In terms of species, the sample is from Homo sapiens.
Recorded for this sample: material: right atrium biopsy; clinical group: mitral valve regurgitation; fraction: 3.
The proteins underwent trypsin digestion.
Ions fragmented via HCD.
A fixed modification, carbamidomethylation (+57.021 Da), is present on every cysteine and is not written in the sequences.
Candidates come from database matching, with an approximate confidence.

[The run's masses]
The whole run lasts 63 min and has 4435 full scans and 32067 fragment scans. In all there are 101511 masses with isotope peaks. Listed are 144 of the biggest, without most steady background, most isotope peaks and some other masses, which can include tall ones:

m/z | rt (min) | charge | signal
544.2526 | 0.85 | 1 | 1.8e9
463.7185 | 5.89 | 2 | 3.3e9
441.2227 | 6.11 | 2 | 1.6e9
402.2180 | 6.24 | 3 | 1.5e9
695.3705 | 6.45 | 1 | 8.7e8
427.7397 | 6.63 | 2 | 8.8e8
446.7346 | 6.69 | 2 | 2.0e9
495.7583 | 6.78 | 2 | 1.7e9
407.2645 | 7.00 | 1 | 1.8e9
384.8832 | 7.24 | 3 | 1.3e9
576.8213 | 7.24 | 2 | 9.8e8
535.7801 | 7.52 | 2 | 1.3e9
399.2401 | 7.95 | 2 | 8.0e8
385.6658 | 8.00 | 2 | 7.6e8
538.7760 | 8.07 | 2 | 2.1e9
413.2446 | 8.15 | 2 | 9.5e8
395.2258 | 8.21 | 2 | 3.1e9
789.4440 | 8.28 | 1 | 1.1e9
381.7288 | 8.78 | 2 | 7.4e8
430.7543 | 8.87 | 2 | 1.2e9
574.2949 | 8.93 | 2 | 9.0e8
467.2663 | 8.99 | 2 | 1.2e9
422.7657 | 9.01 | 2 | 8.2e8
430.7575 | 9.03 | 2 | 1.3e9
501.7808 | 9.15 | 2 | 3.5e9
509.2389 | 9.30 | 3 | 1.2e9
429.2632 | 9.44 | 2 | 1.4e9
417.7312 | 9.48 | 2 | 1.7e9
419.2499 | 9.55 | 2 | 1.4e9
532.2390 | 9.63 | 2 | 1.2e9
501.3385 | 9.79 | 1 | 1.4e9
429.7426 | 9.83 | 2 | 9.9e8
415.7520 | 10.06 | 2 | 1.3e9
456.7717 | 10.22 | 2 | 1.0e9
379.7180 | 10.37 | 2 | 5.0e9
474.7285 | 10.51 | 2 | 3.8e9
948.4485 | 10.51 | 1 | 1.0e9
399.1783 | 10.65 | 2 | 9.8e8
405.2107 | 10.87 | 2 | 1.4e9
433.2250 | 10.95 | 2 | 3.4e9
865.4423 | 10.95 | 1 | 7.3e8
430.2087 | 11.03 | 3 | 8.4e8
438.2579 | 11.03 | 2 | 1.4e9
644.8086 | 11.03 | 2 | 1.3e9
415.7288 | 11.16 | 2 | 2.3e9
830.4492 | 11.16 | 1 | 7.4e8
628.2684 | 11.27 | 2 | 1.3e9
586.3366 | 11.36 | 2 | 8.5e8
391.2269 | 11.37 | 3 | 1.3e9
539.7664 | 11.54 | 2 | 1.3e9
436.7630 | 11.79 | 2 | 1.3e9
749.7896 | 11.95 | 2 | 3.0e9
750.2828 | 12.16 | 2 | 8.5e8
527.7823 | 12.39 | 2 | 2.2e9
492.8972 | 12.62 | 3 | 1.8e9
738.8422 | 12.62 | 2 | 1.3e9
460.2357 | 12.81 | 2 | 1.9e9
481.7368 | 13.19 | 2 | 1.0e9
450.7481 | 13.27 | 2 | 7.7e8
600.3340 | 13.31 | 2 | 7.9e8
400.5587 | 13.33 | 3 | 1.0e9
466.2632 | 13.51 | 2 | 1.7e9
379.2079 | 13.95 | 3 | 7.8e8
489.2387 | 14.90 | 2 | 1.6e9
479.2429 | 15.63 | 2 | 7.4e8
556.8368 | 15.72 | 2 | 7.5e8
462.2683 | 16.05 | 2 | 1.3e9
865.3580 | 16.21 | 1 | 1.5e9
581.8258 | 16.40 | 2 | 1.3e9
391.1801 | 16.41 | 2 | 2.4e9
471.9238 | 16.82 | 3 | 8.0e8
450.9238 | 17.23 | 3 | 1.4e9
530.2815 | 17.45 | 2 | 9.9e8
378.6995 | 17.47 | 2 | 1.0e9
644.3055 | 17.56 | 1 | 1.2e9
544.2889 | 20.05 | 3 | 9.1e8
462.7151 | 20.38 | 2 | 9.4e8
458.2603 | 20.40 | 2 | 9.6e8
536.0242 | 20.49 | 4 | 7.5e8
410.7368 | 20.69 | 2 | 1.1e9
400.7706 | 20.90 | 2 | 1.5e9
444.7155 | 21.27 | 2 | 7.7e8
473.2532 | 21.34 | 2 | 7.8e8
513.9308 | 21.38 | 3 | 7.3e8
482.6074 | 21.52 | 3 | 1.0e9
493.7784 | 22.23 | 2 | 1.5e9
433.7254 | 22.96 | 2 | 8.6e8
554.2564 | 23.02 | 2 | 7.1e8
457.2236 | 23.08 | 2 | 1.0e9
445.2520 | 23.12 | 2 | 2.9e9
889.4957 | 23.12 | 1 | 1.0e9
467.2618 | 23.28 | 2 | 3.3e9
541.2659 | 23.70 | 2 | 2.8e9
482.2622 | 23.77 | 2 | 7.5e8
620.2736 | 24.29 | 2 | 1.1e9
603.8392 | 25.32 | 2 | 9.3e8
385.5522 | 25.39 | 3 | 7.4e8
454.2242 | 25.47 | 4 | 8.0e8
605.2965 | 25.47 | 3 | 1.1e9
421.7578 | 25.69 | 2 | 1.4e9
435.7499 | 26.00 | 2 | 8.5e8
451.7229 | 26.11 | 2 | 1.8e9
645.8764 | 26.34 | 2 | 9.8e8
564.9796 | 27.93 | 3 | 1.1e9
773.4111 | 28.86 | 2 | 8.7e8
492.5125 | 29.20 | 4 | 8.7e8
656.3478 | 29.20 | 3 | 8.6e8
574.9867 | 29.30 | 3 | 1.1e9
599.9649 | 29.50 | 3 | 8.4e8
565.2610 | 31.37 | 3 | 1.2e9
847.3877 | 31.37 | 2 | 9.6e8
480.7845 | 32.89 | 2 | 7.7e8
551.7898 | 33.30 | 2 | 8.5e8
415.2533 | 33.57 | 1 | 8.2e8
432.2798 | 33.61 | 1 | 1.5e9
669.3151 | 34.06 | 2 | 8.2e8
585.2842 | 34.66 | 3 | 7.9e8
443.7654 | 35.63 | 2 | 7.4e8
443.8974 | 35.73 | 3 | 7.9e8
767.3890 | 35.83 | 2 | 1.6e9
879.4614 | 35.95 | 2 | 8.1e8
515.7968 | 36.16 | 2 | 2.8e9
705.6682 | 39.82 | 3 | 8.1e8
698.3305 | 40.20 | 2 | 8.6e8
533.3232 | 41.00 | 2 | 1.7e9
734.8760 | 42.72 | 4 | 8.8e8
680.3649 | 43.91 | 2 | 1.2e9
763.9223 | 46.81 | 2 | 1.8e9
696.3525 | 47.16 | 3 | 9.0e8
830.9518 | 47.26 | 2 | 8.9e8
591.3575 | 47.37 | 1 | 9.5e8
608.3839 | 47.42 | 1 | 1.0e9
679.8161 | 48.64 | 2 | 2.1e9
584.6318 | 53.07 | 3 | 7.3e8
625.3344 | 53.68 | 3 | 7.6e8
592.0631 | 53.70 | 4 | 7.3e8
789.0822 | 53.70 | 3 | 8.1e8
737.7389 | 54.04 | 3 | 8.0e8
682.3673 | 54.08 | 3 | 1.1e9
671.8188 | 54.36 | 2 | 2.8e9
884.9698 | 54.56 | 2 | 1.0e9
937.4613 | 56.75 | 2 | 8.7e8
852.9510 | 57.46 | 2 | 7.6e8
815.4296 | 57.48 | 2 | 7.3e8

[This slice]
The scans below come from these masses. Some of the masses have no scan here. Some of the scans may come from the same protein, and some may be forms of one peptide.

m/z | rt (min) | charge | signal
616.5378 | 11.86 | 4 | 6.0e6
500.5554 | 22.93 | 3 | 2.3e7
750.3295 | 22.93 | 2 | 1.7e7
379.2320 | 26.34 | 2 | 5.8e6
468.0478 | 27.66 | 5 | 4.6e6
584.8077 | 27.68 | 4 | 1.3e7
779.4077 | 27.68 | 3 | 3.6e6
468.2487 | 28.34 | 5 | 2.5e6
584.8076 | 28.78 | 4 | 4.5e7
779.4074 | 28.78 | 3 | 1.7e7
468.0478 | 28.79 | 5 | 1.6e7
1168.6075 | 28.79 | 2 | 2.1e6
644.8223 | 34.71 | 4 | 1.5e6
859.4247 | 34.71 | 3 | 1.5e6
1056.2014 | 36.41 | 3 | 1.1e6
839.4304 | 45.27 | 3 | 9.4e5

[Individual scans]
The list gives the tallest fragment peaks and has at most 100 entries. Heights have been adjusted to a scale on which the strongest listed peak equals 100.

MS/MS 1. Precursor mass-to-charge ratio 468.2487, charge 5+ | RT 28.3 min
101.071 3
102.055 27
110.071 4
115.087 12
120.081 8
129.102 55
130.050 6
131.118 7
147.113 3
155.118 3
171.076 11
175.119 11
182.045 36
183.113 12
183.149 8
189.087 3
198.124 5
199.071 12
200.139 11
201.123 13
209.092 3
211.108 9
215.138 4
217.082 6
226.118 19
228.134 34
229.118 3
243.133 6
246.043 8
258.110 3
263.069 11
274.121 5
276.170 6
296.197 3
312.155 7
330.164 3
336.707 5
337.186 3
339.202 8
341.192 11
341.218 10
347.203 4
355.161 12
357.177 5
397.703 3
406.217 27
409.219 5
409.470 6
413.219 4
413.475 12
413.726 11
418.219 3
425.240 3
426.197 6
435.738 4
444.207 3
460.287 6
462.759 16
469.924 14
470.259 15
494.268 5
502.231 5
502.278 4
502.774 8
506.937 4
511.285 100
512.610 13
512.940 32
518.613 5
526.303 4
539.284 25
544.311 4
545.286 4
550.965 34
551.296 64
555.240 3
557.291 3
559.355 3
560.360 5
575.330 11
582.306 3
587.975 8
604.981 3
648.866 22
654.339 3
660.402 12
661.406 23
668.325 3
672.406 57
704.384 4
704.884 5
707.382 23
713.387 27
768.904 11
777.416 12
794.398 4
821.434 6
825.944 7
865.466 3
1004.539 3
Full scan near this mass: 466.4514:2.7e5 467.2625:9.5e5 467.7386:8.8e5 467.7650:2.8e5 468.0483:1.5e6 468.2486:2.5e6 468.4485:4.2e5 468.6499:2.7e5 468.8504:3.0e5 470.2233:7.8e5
Identified fragments: immonium Q (101.071) | immonium E (102.055) | immonium H (110.071) | immonium F (120.081) | y1 (175.119) | a2 (200.139) | b2-NH3 (211.108) | b2 (228.134) | internal-LES-H2O (312.155) | internal-LES (330.164) | y9(3+) (341.192) | b3 (341.218) | internal-EPQ (355.161) | internal-NLE (357.177) | y7-NH3(2+) (397.703) | y7(2+) (406.217) | internal-NLES (444.207) | y8(2+) (462.759) | b4 (470.259) | internal-PQEF (502.231) | y9-H2O(2+) (502.278) | y9-NH3(2+) (502.774) | y9(2+) (511.285) | y13(3+) (518.613) | b5-H2O (539.284) | y14(3+) (550.965) | y14(3+) 13C (551.296) | b5 (557.291) | y10(2+) (575.330) | y11(2+) (648.866) | b6-H2O (668.325) | y12-H2O(2+) (704.384) | y12-H2O(2+) 13C (704.884) | y12(2+) (713.387) | y13-NH3(2+) (768.904) | y13(2+) (777.416) | y7-NH3 (794.398) | y14(2+) (825.944) | y9-NH3 (1004.539)
Leading candidate: INLESEPQEFKPIGTAHNRR with an M+1 precursor, high

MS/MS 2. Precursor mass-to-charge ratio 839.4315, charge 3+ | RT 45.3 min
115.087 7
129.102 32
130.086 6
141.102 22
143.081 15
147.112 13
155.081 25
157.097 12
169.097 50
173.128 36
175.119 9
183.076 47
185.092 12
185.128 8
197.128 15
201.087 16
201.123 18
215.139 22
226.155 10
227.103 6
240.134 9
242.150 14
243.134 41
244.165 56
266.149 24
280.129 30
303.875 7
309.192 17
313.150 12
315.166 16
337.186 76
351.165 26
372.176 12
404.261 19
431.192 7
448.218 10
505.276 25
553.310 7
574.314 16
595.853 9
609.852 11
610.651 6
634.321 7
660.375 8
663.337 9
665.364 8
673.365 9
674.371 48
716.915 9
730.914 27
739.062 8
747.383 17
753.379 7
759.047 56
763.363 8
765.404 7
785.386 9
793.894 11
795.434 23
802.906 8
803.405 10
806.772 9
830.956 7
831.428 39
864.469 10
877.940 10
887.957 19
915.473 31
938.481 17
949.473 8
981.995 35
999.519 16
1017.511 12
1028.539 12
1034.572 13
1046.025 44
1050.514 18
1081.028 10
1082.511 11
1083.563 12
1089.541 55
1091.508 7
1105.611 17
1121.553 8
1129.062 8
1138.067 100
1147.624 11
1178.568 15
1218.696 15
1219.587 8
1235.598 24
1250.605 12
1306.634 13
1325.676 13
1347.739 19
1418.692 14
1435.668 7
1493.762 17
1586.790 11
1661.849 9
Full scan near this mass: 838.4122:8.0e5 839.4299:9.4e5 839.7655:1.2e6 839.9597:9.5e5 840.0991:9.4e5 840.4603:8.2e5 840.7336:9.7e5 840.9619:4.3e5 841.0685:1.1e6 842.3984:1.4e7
Identified fragments: a2 (115.087) | b2 (143.081) | y1 (175.119) | b3 (242.150) | internal-PSGA (313.150) | y3 (404.261) | y21(3+) (759.047) | y13-H2O(2+) (793.894) | y13(2+) (802.906) | y13(2+) 13C (803.405) | y15(2+) (887.957) | y16(2+) (938.481) | y17(2+) (981.995) | y18(2+) (1017.511) | y19(2+) (1046.025) | y20-NH3(2+) (1081.028) | y20(2+) (1089.541) | y21-H2O(2+) (1129.062) | y21(2+) (1138.067) | y13-H2O (1586.790)
Leading candidate: AAVPSGASTGIYEALELRDND(-h2o)KTR, low or AAVPSGASTGIYEALELRD(-h2o)NDKTR, very low or AAVPSGASTGIYEALE(-h2o)LRDNDKTR, very low or AAVPSGASTGIYE(-h2o)ALELRDNDKTR, very low
Localization is not certain.

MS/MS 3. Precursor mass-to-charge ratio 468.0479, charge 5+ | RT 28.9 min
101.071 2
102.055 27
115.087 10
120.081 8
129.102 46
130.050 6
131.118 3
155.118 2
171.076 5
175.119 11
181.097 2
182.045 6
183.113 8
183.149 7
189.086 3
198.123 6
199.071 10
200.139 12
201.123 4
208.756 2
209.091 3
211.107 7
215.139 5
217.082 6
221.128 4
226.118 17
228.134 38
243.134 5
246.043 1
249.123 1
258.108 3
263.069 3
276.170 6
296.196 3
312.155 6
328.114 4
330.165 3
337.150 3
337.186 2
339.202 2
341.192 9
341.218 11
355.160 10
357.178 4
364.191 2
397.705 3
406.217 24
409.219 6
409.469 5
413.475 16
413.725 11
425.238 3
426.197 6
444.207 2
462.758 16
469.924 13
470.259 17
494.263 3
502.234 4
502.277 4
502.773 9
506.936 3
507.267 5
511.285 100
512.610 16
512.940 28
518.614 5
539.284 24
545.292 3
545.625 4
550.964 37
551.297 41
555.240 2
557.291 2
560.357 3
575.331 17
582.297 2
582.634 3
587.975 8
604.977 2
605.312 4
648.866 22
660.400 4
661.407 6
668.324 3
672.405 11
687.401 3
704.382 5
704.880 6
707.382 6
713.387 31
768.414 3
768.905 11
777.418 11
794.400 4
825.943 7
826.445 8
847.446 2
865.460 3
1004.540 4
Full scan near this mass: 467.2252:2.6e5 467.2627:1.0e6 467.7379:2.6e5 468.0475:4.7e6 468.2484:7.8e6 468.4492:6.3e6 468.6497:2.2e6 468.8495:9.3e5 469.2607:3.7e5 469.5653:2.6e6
Identified fragments: immonium Q (101.071) | immonium E (102.055) | immonium F (120.081) | y1 (175.119) | internal-ES-CO (189.086) | internal-PQ-CO (198.123) | internal-ES-H2O (199.071) | a2 (200.139) | b2-NH3 (211.107) | internal-LE-CO (215.139) | internal-ES (217.082) | internal-PQ (226.118) | b2 (228.134) | internal-LE (243.134) | internal-QE (258.108) | internal-FK (276.170) | internal-LES-H2O (312.155) | internal-LES (330.165) | internal-EPQ-H2O (337.150) | y9(3+) (341.192) | b3 (341.218) | internal-EPQ (355.160) | internal-NLE (357.178) | y7-NH3(2+) (397.705) | y7(2+) (406.217) | internal-NLES (444.207) | y8(2+) (462.758) | b4 (470.259) | y9-H2O(2+) (502.277) | y9-NH3(2+) (502.773) | y9(2+) (511.285) | y13(3+) (518.614) | b5-H2O (539.284) | y14(3+) (550.964) | y14(3+) 13C (551.297) | b5 (557.291) | y10(2+) (575.331) | y11(2+) (648.866) | b6-H2O (668.324) | y12-H2O(2+) (704.382) | y12-NH3(2+) (704.880) | y12(2+) (713.387) | y13-H2O(2+) (768.414) | y13-NH3(2+) (768.905) | y13(2+) (777.418) | y7-NH3 (794.400) | y14(2+) (825.943) | y14(2+) 13C (826.445) | y9-NH3 (1004.540)
Leading candidate: INLESEPQEFKPIGTAHNRR, high

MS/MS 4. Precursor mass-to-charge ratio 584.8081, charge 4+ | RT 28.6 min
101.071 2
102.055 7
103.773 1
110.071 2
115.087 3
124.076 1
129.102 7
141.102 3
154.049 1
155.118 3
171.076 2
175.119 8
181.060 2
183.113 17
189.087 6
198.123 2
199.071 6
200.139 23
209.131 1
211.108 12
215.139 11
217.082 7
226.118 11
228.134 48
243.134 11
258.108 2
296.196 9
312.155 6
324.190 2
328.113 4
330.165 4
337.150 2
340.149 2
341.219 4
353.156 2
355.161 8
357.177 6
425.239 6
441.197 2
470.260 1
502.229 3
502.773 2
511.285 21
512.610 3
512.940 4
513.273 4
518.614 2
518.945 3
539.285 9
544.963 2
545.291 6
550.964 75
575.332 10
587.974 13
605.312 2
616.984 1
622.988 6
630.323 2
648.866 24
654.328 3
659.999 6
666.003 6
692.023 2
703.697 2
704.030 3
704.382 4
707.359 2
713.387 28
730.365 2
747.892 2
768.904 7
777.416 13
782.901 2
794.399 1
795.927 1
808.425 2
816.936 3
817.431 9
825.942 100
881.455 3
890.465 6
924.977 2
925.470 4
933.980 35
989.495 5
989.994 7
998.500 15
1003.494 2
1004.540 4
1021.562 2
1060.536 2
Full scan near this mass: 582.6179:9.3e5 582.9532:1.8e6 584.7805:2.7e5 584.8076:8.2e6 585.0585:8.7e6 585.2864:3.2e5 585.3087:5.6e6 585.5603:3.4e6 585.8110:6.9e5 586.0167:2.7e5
Same neutral mass as scan 3, at another charge and at about the same time. The peaks in common include that scan's y9(2+), y10(2+), y11(2+), y12(2+), y13(2+), y13(3+), y14(2+) and y14(3+).
Identified fragments: immonium Q (101.071) | immonium E (102.055) | immonium H (110.071) | y1 (175.119) | internal-ES-CO (189.087) | internal-PQ-CO (198.123) | internal-ES-H2O (199.071) | a2 (200.139) | b2-NH3 (211.108) | internal-LE-CO (215.139) | internal-ES (217.082) | internal-PQ (226.118) | b2 (228.134) | internal-LE (243.134) | internal-QE (258.108) | internal-LES-H2O (312.155) | b3-NH3 (324.190) | internal-LES (330.165) | internal-EPQ-H2O (337.150) | b3 (341.219) | internal-EPQ (355.161) | internal-NLE (357.177) | b4 (470.260) | internal-PQEF (502.229) | y9-NH3(2+) (502.773) | y9(2+) (511.285) | y13(3+) (518.614) | y13(3+) 13C (518.945) | b5-H2O (539.285) | y14(3+) (550.964) | y10(2+) (575.332) | y16(3+) (622.988) | internal-PQEFK (630.323) | y11(2+) (648.866) | y17(3+) (666.003) | y18(3+) (703.697) | y18(3+) 13C (704.030) | y12-H2O(2+) (704.382) | y12(2+) (713.387) | y13-NH3(2+) (768.904) | y13(2+) (777.416) | b14-H2O(2+) (782.901) | y7-NH3 (794.399) | y14-H2O(2+) (816.936) | y14-NH3(2+) (817.431) | y14(2+) (825.942) | y15-H2O(2+) (881.455) | y15(2+) (890.465) | y16-H2O(2+) (924.977) | y16-NH3(2+) (925.470) | y16(2+) (933.980) | y17-H2O(2+) (989.495) | y17-NH3(2+) (989.994) | y17(2+) (998.500) | b18(2+) (1003.494) | y9-NH3 (1004.540) | y9 (1021.562)
Leading candidate: INLESEPQEFKPIGTAHNRR, high

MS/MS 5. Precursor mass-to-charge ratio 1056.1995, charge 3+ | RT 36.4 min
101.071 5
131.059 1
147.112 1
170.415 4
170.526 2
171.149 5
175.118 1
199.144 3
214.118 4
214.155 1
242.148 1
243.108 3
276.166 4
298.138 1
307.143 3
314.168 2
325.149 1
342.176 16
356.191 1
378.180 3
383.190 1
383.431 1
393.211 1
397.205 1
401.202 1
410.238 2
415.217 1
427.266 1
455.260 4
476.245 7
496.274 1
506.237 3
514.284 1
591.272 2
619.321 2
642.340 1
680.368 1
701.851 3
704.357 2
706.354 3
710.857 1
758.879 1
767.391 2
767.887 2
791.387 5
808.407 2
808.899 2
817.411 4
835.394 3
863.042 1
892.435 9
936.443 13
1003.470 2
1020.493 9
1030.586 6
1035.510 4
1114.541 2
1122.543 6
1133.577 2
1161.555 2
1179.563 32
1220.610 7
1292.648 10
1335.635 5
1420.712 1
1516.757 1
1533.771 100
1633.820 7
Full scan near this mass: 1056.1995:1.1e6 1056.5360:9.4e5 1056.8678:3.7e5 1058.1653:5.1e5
Identified fragments: immonium Q (101.071) | y1 (147.112) | y2 (307.143) | internal-VNQ (342.176) | internal-NQI (356.191) | y3 (378.180) | internal-VNQI (455.260) | y4 (506.237) | y5 (619.321) | y13-H2O(2+) (701.851) | y6 (706.354) | y13(2+) (710.857) | y14-H2O(2+) (758.879) | y15-H2O(2+) (808.407) | y15-NH3(2+) (808.899) | y15(2+) (817.411) | y7 (835.394) | y8 (936.443) | y9 (1035.510) | y10 (1122.543) | y11-H2O (1161.555) | y11 (1179.563) | y12 (1292.648) | y13 (1420.712) | y15 (1633.820)
Leading candidate: AVN(deam)EKSCNCLLLKVNQIGSVTESLQACK with an M+2 precursor, low or AVNEKSCN(deam)CLLLKVNQIGSVTESLQACK with an M+2 precursor, low or AVNEKSCNCLLLKVNQIGSVTESLQACK with an M+3 precursor, very low
The 1 Da shift has two readings: isotope or deamidation.

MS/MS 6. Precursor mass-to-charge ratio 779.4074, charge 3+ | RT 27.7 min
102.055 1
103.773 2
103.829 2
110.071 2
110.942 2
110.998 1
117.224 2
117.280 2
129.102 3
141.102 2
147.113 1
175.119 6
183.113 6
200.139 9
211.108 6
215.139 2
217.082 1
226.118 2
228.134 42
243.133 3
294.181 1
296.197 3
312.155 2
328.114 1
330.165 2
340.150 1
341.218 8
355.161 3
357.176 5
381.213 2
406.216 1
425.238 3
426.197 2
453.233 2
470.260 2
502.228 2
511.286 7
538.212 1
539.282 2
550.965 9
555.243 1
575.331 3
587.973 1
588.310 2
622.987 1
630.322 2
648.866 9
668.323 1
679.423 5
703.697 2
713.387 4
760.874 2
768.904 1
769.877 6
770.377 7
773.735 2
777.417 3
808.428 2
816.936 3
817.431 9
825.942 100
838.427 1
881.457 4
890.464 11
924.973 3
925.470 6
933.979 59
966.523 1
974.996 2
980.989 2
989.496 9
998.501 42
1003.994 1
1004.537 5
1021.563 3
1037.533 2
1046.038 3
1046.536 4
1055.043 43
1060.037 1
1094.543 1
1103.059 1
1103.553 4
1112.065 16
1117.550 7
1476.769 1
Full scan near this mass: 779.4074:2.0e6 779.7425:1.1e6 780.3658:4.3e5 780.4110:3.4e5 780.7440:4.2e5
Same neutral mass as scan 3, in a different charge state. Recurring here: scan 3's y1, y7(2+), y9(2+), y10(2+), y11(2+), y12(2+), y13(2+) and y14(2+).
Identified fragments: immonium E (102.055) | immonium H (110.071) | y1 (175.119) | a2 (200.139) | b2-NH3 (211.108) | internal-LE-CO (215.139) | internal-ES (217.082) | internal-PQ (226.118) | b2 (228.134) | internal-LE (243.133) | internal-LES-H2O (312.155) | internal-LES (330.165) | b3 (341.218) | internal-EPQ (355.161) | internal-NLE (357.176) | y7(2+) (406.216) | b4-NH3 (453.233) | b4 (470.260) | internal-PQEF (502.228) | y9(2+) (511.286) | b5-H2O (539.282) | y10(2+) (575.331) | internal-PQEFK (630.322) | y11(2+) (648.866) | b6-H2O (668.323) | y18(3+) (703.697) | y12(2+) (713.387) | y13-NH3(2+) (768.904) | parent-NH3(3+) (773.735) | y13(2+) (777.417) | y14-H2O(2+) (816.936) | y14-NH3(2+) (817.431) | y14(2+) (825.942) | y15-H2O(2+) (881.457) | y15(2+) (890.464) | y16-H2O(2+) (924.973) | y16-NH3(2+) (925.470) | y16(2+) (933.979) | y17-H2O(2+) (989.496) | y17(2+) (998.501) | y9-NH3 (1004.537) | y9 (1021.563) | y18-H2O(2+) (1046.038) | y18-NH3(2+) (1046.536) | y18(2+) (1055.043) | y19-H2O(2+) (1103.059) | y19-NH3(2+) (1103.553) | y19(2+) (1112.065)
Leading candidate: INLESEPQEFKPIGTAHNRR, high

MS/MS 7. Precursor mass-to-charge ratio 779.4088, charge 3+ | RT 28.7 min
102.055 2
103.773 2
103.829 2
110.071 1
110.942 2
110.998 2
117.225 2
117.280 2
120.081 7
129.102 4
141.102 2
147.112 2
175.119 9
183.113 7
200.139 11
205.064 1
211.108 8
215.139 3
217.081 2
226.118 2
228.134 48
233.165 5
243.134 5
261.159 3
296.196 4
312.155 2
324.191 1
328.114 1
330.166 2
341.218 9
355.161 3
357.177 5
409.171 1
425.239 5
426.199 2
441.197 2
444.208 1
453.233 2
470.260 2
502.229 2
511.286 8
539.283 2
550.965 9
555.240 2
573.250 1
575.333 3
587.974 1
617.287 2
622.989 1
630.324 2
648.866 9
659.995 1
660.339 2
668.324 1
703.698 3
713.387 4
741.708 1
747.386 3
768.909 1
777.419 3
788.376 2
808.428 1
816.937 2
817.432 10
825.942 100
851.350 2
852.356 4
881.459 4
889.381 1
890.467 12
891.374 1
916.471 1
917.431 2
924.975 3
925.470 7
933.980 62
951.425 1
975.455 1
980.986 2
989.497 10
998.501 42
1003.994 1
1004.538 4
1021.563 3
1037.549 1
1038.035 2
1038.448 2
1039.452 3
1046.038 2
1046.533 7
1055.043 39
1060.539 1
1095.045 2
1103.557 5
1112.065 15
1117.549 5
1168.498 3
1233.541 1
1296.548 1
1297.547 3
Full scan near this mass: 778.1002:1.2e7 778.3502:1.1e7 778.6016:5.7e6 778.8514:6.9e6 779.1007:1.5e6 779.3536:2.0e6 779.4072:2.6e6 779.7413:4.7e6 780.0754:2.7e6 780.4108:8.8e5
Same neutral mass as scan 4, at another charge and at about the same time. The peaks in common include scan 4's y11(2+), y12(2+), y13(2+), y14(2+), y15(2+), y16(2+), y17(2+) and y18(3+).
Identified fragments: immonium E (102.055) | immonium H (110.071) | immonium F (120.081) | y1 (175.119) | a2 (200.139) | b2-NH3 (211.108) | internal-LE-CO (215.139) | internal-ES (217.081) | internal-PQ (226.118) | b2 (228.134) | internal-LE (243.134) | internal-LES-H2O (312.155) | b3-NH3 (324.191) | internal-LES (330.166) | b3 (341.218) | internal-EPQ (355.161) | internal-NLE (357.177) | internal-NLES (444.208) | b4-NH3 (453.233) | b4 (470.260) | internal-PQEF (502.229) | y9(2+) (511.286) | b5-H2O (539.283) | y10(2+) (575.333) | internal-PQEFK (630.324) | y11(2+) (648.866) | b6-H2O (668.324) | y18(3+) (703.698) | y12(2+) (713.387) | y19(3+) (741.708) | y13-NH3(2+) (768.909) | y13(2+) (777.419) | y14-H2O(2+) (816.937) | y14-NH3(2+) (817.432) | y14(2+) (825.942) | y15-H2O(2+) (881.459) | y15(2+) (890.467) | y16-H2O(2+) (924.975) | y16-NH3(2+) (925.470) | y16(2+) (933.980) | y17-H2O(2+) (989.497) | y17(2+) (998.501) | y9-NH3 (1004.538) | y9 (1021.563) | y18-H2O(2+) (1046.038) | y18-NH3(2+) (1046.533) | y18(2+) (1055.043) | y19-NH3(2+) (1103.557) | y19(2+) (1112.065)
Leading candidate: INLESEPQEFKPIGTAHNRR, high

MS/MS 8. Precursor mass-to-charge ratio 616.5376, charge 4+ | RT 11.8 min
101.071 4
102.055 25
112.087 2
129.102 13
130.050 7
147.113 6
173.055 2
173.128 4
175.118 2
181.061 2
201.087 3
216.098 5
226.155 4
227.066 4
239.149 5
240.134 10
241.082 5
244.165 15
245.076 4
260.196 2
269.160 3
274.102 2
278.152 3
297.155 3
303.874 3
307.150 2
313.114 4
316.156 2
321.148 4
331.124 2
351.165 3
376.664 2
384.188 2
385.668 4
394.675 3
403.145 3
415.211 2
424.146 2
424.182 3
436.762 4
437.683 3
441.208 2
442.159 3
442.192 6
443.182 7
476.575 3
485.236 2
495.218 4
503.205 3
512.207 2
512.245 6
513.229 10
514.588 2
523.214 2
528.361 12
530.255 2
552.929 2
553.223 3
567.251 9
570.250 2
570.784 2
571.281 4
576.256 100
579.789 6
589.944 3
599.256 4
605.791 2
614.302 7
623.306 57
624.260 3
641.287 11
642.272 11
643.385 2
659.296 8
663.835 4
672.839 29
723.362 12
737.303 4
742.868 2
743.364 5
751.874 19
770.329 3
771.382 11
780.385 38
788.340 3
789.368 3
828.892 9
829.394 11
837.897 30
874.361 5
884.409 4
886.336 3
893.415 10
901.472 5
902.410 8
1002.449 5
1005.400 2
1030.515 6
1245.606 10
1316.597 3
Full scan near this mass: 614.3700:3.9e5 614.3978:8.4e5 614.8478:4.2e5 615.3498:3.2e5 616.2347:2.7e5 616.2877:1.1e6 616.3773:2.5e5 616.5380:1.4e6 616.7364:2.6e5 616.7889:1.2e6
Identified fragments: none made
Leading candidate: no confident match

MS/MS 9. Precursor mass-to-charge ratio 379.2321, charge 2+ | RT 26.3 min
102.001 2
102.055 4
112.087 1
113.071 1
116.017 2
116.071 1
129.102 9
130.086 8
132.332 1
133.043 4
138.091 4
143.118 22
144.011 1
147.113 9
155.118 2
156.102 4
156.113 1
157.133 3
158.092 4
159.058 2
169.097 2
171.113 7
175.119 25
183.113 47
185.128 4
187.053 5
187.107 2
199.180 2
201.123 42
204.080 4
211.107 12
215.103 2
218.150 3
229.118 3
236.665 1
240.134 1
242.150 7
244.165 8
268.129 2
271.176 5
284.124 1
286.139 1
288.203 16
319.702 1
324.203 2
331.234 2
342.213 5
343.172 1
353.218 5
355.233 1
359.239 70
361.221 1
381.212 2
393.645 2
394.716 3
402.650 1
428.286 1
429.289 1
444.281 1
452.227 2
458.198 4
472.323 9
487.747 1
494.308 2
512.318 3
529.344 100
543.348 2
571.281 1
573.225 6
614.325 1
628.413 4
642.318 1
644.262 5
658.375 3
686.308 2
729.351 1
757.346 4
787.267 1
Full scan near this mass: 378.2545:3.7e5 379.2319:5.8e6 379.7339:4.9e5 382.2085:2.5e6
Identified fragments: a1 (102.055) | immonium R-NH3 (112.087) | internal-GL-CO (143.118) | internal-LA-CO (157.133) | y1-NH3 (158.092) | internal-GL (171.113) | y1 (175.119) | internal-LA (185.128) | a2 (201.123) | b2-H2O (211.107) | b2 (229.118) | y4(2+) (236.665) | internal-GLA (242.150) | b3-H2O (268.129) | y2-NH3 (271.176) | b3 (286.139) | y2 (288.203) | y3-NH3 (342.213) | internal-GLAL (355.233) | y3 (359.239) | b4-H2O (381.212) | y4 (472.323) | y5-NH3 (512.318) | y5 (529.344) | y6 (628.413)
Leading candidate: EVGLALR, high

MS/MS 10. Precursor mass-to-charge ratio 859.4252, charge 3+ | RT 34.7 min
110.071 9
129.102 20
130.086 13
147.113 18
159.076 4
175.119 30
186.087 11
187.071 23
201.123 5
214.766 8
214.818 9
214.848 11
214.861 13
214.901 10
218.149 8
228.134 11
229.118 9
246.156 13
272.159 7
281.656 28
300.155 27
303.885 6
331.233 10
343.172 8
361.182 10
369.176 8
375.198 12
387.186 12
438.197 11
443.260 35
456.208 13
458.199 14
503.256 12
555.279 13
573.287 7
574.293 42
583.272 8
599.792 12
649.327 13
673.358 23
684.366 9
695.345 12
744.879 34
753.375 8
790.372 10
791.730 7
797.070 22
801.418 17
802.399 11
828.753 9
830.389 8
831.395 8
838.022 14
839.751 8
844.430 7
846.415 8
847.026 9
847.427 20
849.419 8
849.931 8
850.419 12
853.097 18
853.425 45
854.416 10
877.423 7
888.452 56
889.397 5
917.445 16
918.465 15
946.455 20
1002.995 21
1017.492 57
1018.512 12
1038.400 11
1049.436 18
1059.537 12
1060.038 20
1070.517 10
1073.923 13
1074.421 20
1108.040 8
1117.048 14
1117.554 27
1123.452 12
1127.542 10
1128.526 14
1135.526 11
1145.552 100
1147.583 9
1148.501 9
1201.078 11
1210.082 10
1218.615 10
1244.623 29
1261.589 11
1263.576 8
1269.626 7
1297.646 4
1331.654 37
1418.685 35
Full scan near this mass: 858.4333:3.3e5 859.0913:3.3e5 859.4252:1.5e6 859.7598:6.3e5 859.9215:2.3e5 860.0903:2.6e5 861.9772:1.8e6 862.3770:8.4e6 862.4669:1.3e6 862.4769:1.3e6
Identified fragments: a2 (159.076) | y1 (175.119) | b2 (187.071) | y5(2+) (281.656) | b3 (343.172) | b4 (458.199) | y10(2+) (583.272) | b11(2+) (599.792) | b12(2+) (649.327) | b6 (684.366) | y13(2+) (753.375) | y21(3+) (797.070) | y17(2+) (946.455) | y18(2+) (1002.995) | y9-NH3 (1049.436) | y19(2+) (1059.537) | y19(2+) 13C (1060.038) | b10 (1070.517) | y20-H2O(2+) (1108.040) | y20(2+) (1117.048) | y20(2+) 13C (1117.554) | y10-NH3 (1148.501) | b22(2+) (1201.078) | y11-NH3 (1261.589) | b12 (1297.646)
Leading candidate: GERDILSNGQQVLVCSQEGSSRR with an M+1 precursor, high

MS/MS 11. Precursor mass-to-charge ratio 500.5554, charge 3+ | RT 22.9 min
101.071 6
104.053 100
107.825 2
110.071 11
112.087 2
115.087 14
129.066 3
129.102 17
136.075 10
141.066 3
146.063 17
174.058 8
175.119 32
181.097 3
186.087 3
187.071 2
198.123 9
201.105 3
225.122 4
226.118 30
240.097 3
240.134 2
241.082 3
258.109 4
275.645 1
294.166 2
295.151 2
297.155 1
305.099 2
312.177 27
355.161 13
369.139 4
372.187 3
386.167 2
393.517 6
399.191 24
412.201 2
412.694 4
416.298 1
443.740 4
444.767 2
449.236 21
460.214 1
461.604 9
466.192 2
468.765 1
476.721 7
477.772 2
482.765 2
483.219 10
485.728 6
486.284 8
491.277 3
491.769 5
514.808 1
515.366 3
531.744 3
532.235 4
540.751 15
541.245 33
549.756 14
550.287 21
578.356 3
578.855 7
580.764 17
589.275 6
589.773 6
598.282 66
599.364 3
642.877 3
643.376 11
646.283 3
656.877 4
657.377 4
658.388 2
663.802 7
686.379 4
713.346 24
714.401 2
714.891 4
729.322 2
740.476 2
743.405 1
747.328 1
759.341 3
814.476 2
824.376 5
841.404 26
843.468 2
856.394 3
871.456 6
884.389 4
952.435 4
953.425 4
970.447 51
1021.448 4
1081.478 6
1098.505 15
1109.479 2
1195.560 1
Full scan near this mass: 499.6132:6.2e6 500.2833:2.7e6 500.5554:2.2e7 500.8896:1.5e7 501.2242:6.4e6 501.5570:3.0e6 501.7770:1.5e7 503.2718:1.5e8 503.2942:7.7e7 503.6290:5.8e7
Identified fragments: immonium Q (101.071) | immonium M (104.053) | immonium H (110.071) | immonium R-NH3 (112.087) | immonium Y (136.075) | a1 (146.063) | b1 (174.058) | y1 (175.119) | internal-PQ-CO (198.123) | y3(2+) (225.122) | internal-PQ (226.118) | internal-QE-H2O (240.097) | internal-QE (258.109) | y4(2+) (275.645) | y2-H2O (294.166) | y2-NH3 (295.151) | b2 (305.099) | y2 (312.177) | internal-PQE (355.161) | internal-QEQ (386.167) | y9(3+) (399.191) | y6-H2O(2+) (412.201) | y6-NH3(2+) (412.694) | y3 (449.236) | y7-H2O(2+) (476.721) | internal-PQEQ (483.219) | y7(2+) (485.728) | y8-H2O(2+) (540.751) | y8-NH3(2+) (541.245) | y8(2+) (549.756) | y4 (550.287) | y9-H2O(2+) (589.275) | y9-NH3(2+) (589.773) | y9(2+) (598.282) | internal-PQEQY (646.283) | y10(2+) (663.802) | y5 (713.346) | internal-PQEQYT (747.328) | y6-NH3 (824.376) | y6 (841.404) | y7-H2O (952.435) | y7-NH3 (953.425) | y7 (970.447) | y8-NH3 (1081.478) | y8 (1098.505) | y9 (1195.560)
Leading candidate: (ac)-MMPQEQYTHHR, high

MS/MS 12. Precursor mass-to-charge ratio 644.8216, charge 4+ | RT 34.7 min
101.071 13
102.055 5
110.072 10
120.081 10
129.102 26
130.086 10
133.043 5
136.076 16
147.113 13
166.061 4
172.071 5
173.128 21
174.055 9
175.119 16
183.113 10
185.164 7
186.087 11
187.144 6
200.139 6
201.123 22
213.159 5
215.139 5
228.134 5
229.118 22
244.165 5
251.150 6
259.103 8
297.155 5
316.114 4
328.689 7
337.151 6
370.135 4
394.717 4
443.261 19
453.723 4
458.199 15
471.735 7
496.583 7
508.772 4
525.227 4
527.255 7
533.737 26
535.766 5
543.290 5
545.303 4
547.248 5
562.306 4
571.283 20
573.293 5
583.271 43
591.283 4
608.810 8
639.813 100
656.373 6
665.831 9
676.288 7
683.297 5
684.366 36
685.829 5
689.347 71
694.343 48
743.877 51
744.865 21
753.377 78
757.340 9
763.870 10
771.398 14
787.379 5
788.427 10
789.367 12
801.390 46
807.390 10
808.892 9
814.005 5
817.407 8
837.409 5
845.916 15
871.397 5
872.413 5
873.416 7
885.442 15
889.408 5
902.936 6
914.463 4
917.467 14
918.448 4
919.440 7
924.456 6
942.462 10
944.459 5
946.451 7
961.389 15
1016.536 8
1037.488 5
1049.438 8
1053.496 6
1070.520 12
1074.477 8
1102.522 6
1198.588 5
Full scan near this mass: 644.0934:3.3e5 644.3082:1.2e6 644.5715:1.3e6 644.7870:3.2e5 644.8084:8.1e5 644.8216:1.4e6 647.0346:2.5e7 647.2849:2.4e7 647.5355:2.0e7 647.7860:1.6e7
Identified fragments: immonium Q (101.071) | immonium E (102.055) | immonium C(cam) (133.043) | internal-NG (172.071) | internal-LS-CO (173.128) | y1 (175.119) | internal-LS-H2O (183.113) | internal-VL-CO (185.164) | internal-GQ (186.087) | internal-QV-CO (200.139) | internal-LS (201.123) | internal-VL (213.159) | internal-QV (228.134) | internal-DI (229.118) | internal-SNG (259.103) | y8(2+) (453.723) | b4 (458.199) | b9(2+) (471.735) | y9-NH3(2+) (525.227) | b10-NH3(2+) (527.255) | y9(2+) (533.737) | b10(2+) (535.766) | a5 (543.290) | y5 (562.306) | b5 (571.283) | y10(2+) (583.271) | b11-NH3(2+) (591.283) | y11(2+) (639.813) | a6 (656.373) | b6 (684.366) | y12(2+) (689.347) | y13-NH3(2+) (744.865) | y13(2+) (753.377) | b7 (771.398) | y7-H2O (801.390) | y14-NH3(2+) (808.892) | y14(2+) (817.407) | y15-NH3(2+) (837.409) | y15(2+) (845.916) | b8 (885.442) | y8-NH3 (889.408) | y16(2+) (902.936) | a9 (914.463) | b9-H2O (924.456) | b9 (942.462) | y17(2+) (946.451) | y9-NH3 (1049.438) | b10-NH3 (1053.496) | b10 (1070.520) | b11 (1198.588)
Leading candidate: GERDILSNGQQVLVCSQEGSSRR with an M+1 precursor, high

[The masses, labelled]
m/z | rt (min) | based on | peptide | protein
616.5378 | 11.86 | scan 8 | unknown | -
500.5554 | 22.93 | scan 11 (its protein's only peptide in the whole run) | (ac)-MMPQEQYTHHR | SGCD (or a close relative) (rests on one peptide)
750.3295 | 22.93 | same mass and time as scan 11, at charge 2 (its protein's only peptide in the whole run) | (ac)-MMPQEQYTHHR | SGCD (or a close relative) (rests on one peptide)
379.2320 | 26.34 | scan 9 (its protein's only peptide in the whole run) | EVGLALR | PTK2 (or a close relative) (rests on one peptide)
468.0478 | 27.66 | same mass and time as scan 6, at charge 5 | INLESEPQEFKPIGTAHNRR | PDLIM3 (or a close relative)
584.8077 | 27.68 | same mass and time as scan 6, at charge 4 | INLESEPQEFKPIGTAHNRR | PDLIM3 (or a close relative)
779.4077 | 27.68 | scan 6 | INLESEPQEFKPIGTAHNRR | PDLIM3 (or a close relative)
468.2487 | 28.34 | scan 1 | INLESEPQEFKPIGTAHNRR with an M+1 precursor | PDLIM3 (or a close relative)
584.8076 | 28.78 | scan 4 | INLESEPQEFKPIGTAHNRR | PDLIM3 (or a close relative)
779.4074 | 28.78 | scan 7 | INLESEPQEFKPIGTAHNRR | PDLIM3 (or a close relative)
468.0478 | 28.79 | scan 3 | INLESEPQEFKPIGTAHNRR | PDLIM3 (or a close relative)
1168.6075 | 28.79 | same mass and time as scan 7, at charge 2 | INLESEPQEFKPIGTAHNRR | PDLIM3 (or a close relative)
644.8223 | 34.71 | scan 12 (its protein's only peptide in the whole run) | GERDILSNGQQVLVCSQEGSSRR with an M+1 precursor | NAXD (rests on one peptide)
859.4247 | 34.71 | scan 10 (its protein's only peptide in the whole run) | GERDILSNGQQVLVCSQEGSSRR with an M+1 precursor | NAXD (rests on one peptide)
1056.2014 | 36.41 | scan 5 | AVN(deam)EKSCNCLLLKVNQIGSVTESLQACK with an M+2 precursor (uncertain) | ENO1
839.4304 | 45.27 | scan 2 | AAVPSGASTGIYEALELRDND(-h2o)KTR (site uncertain) | ENO1

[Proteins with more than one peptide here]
- Scans 2 and 5: 2 peptides of Alpha-enolase (ENO1, P06733). These scans cover residues 33-56 and 331-358 of its 434 residues.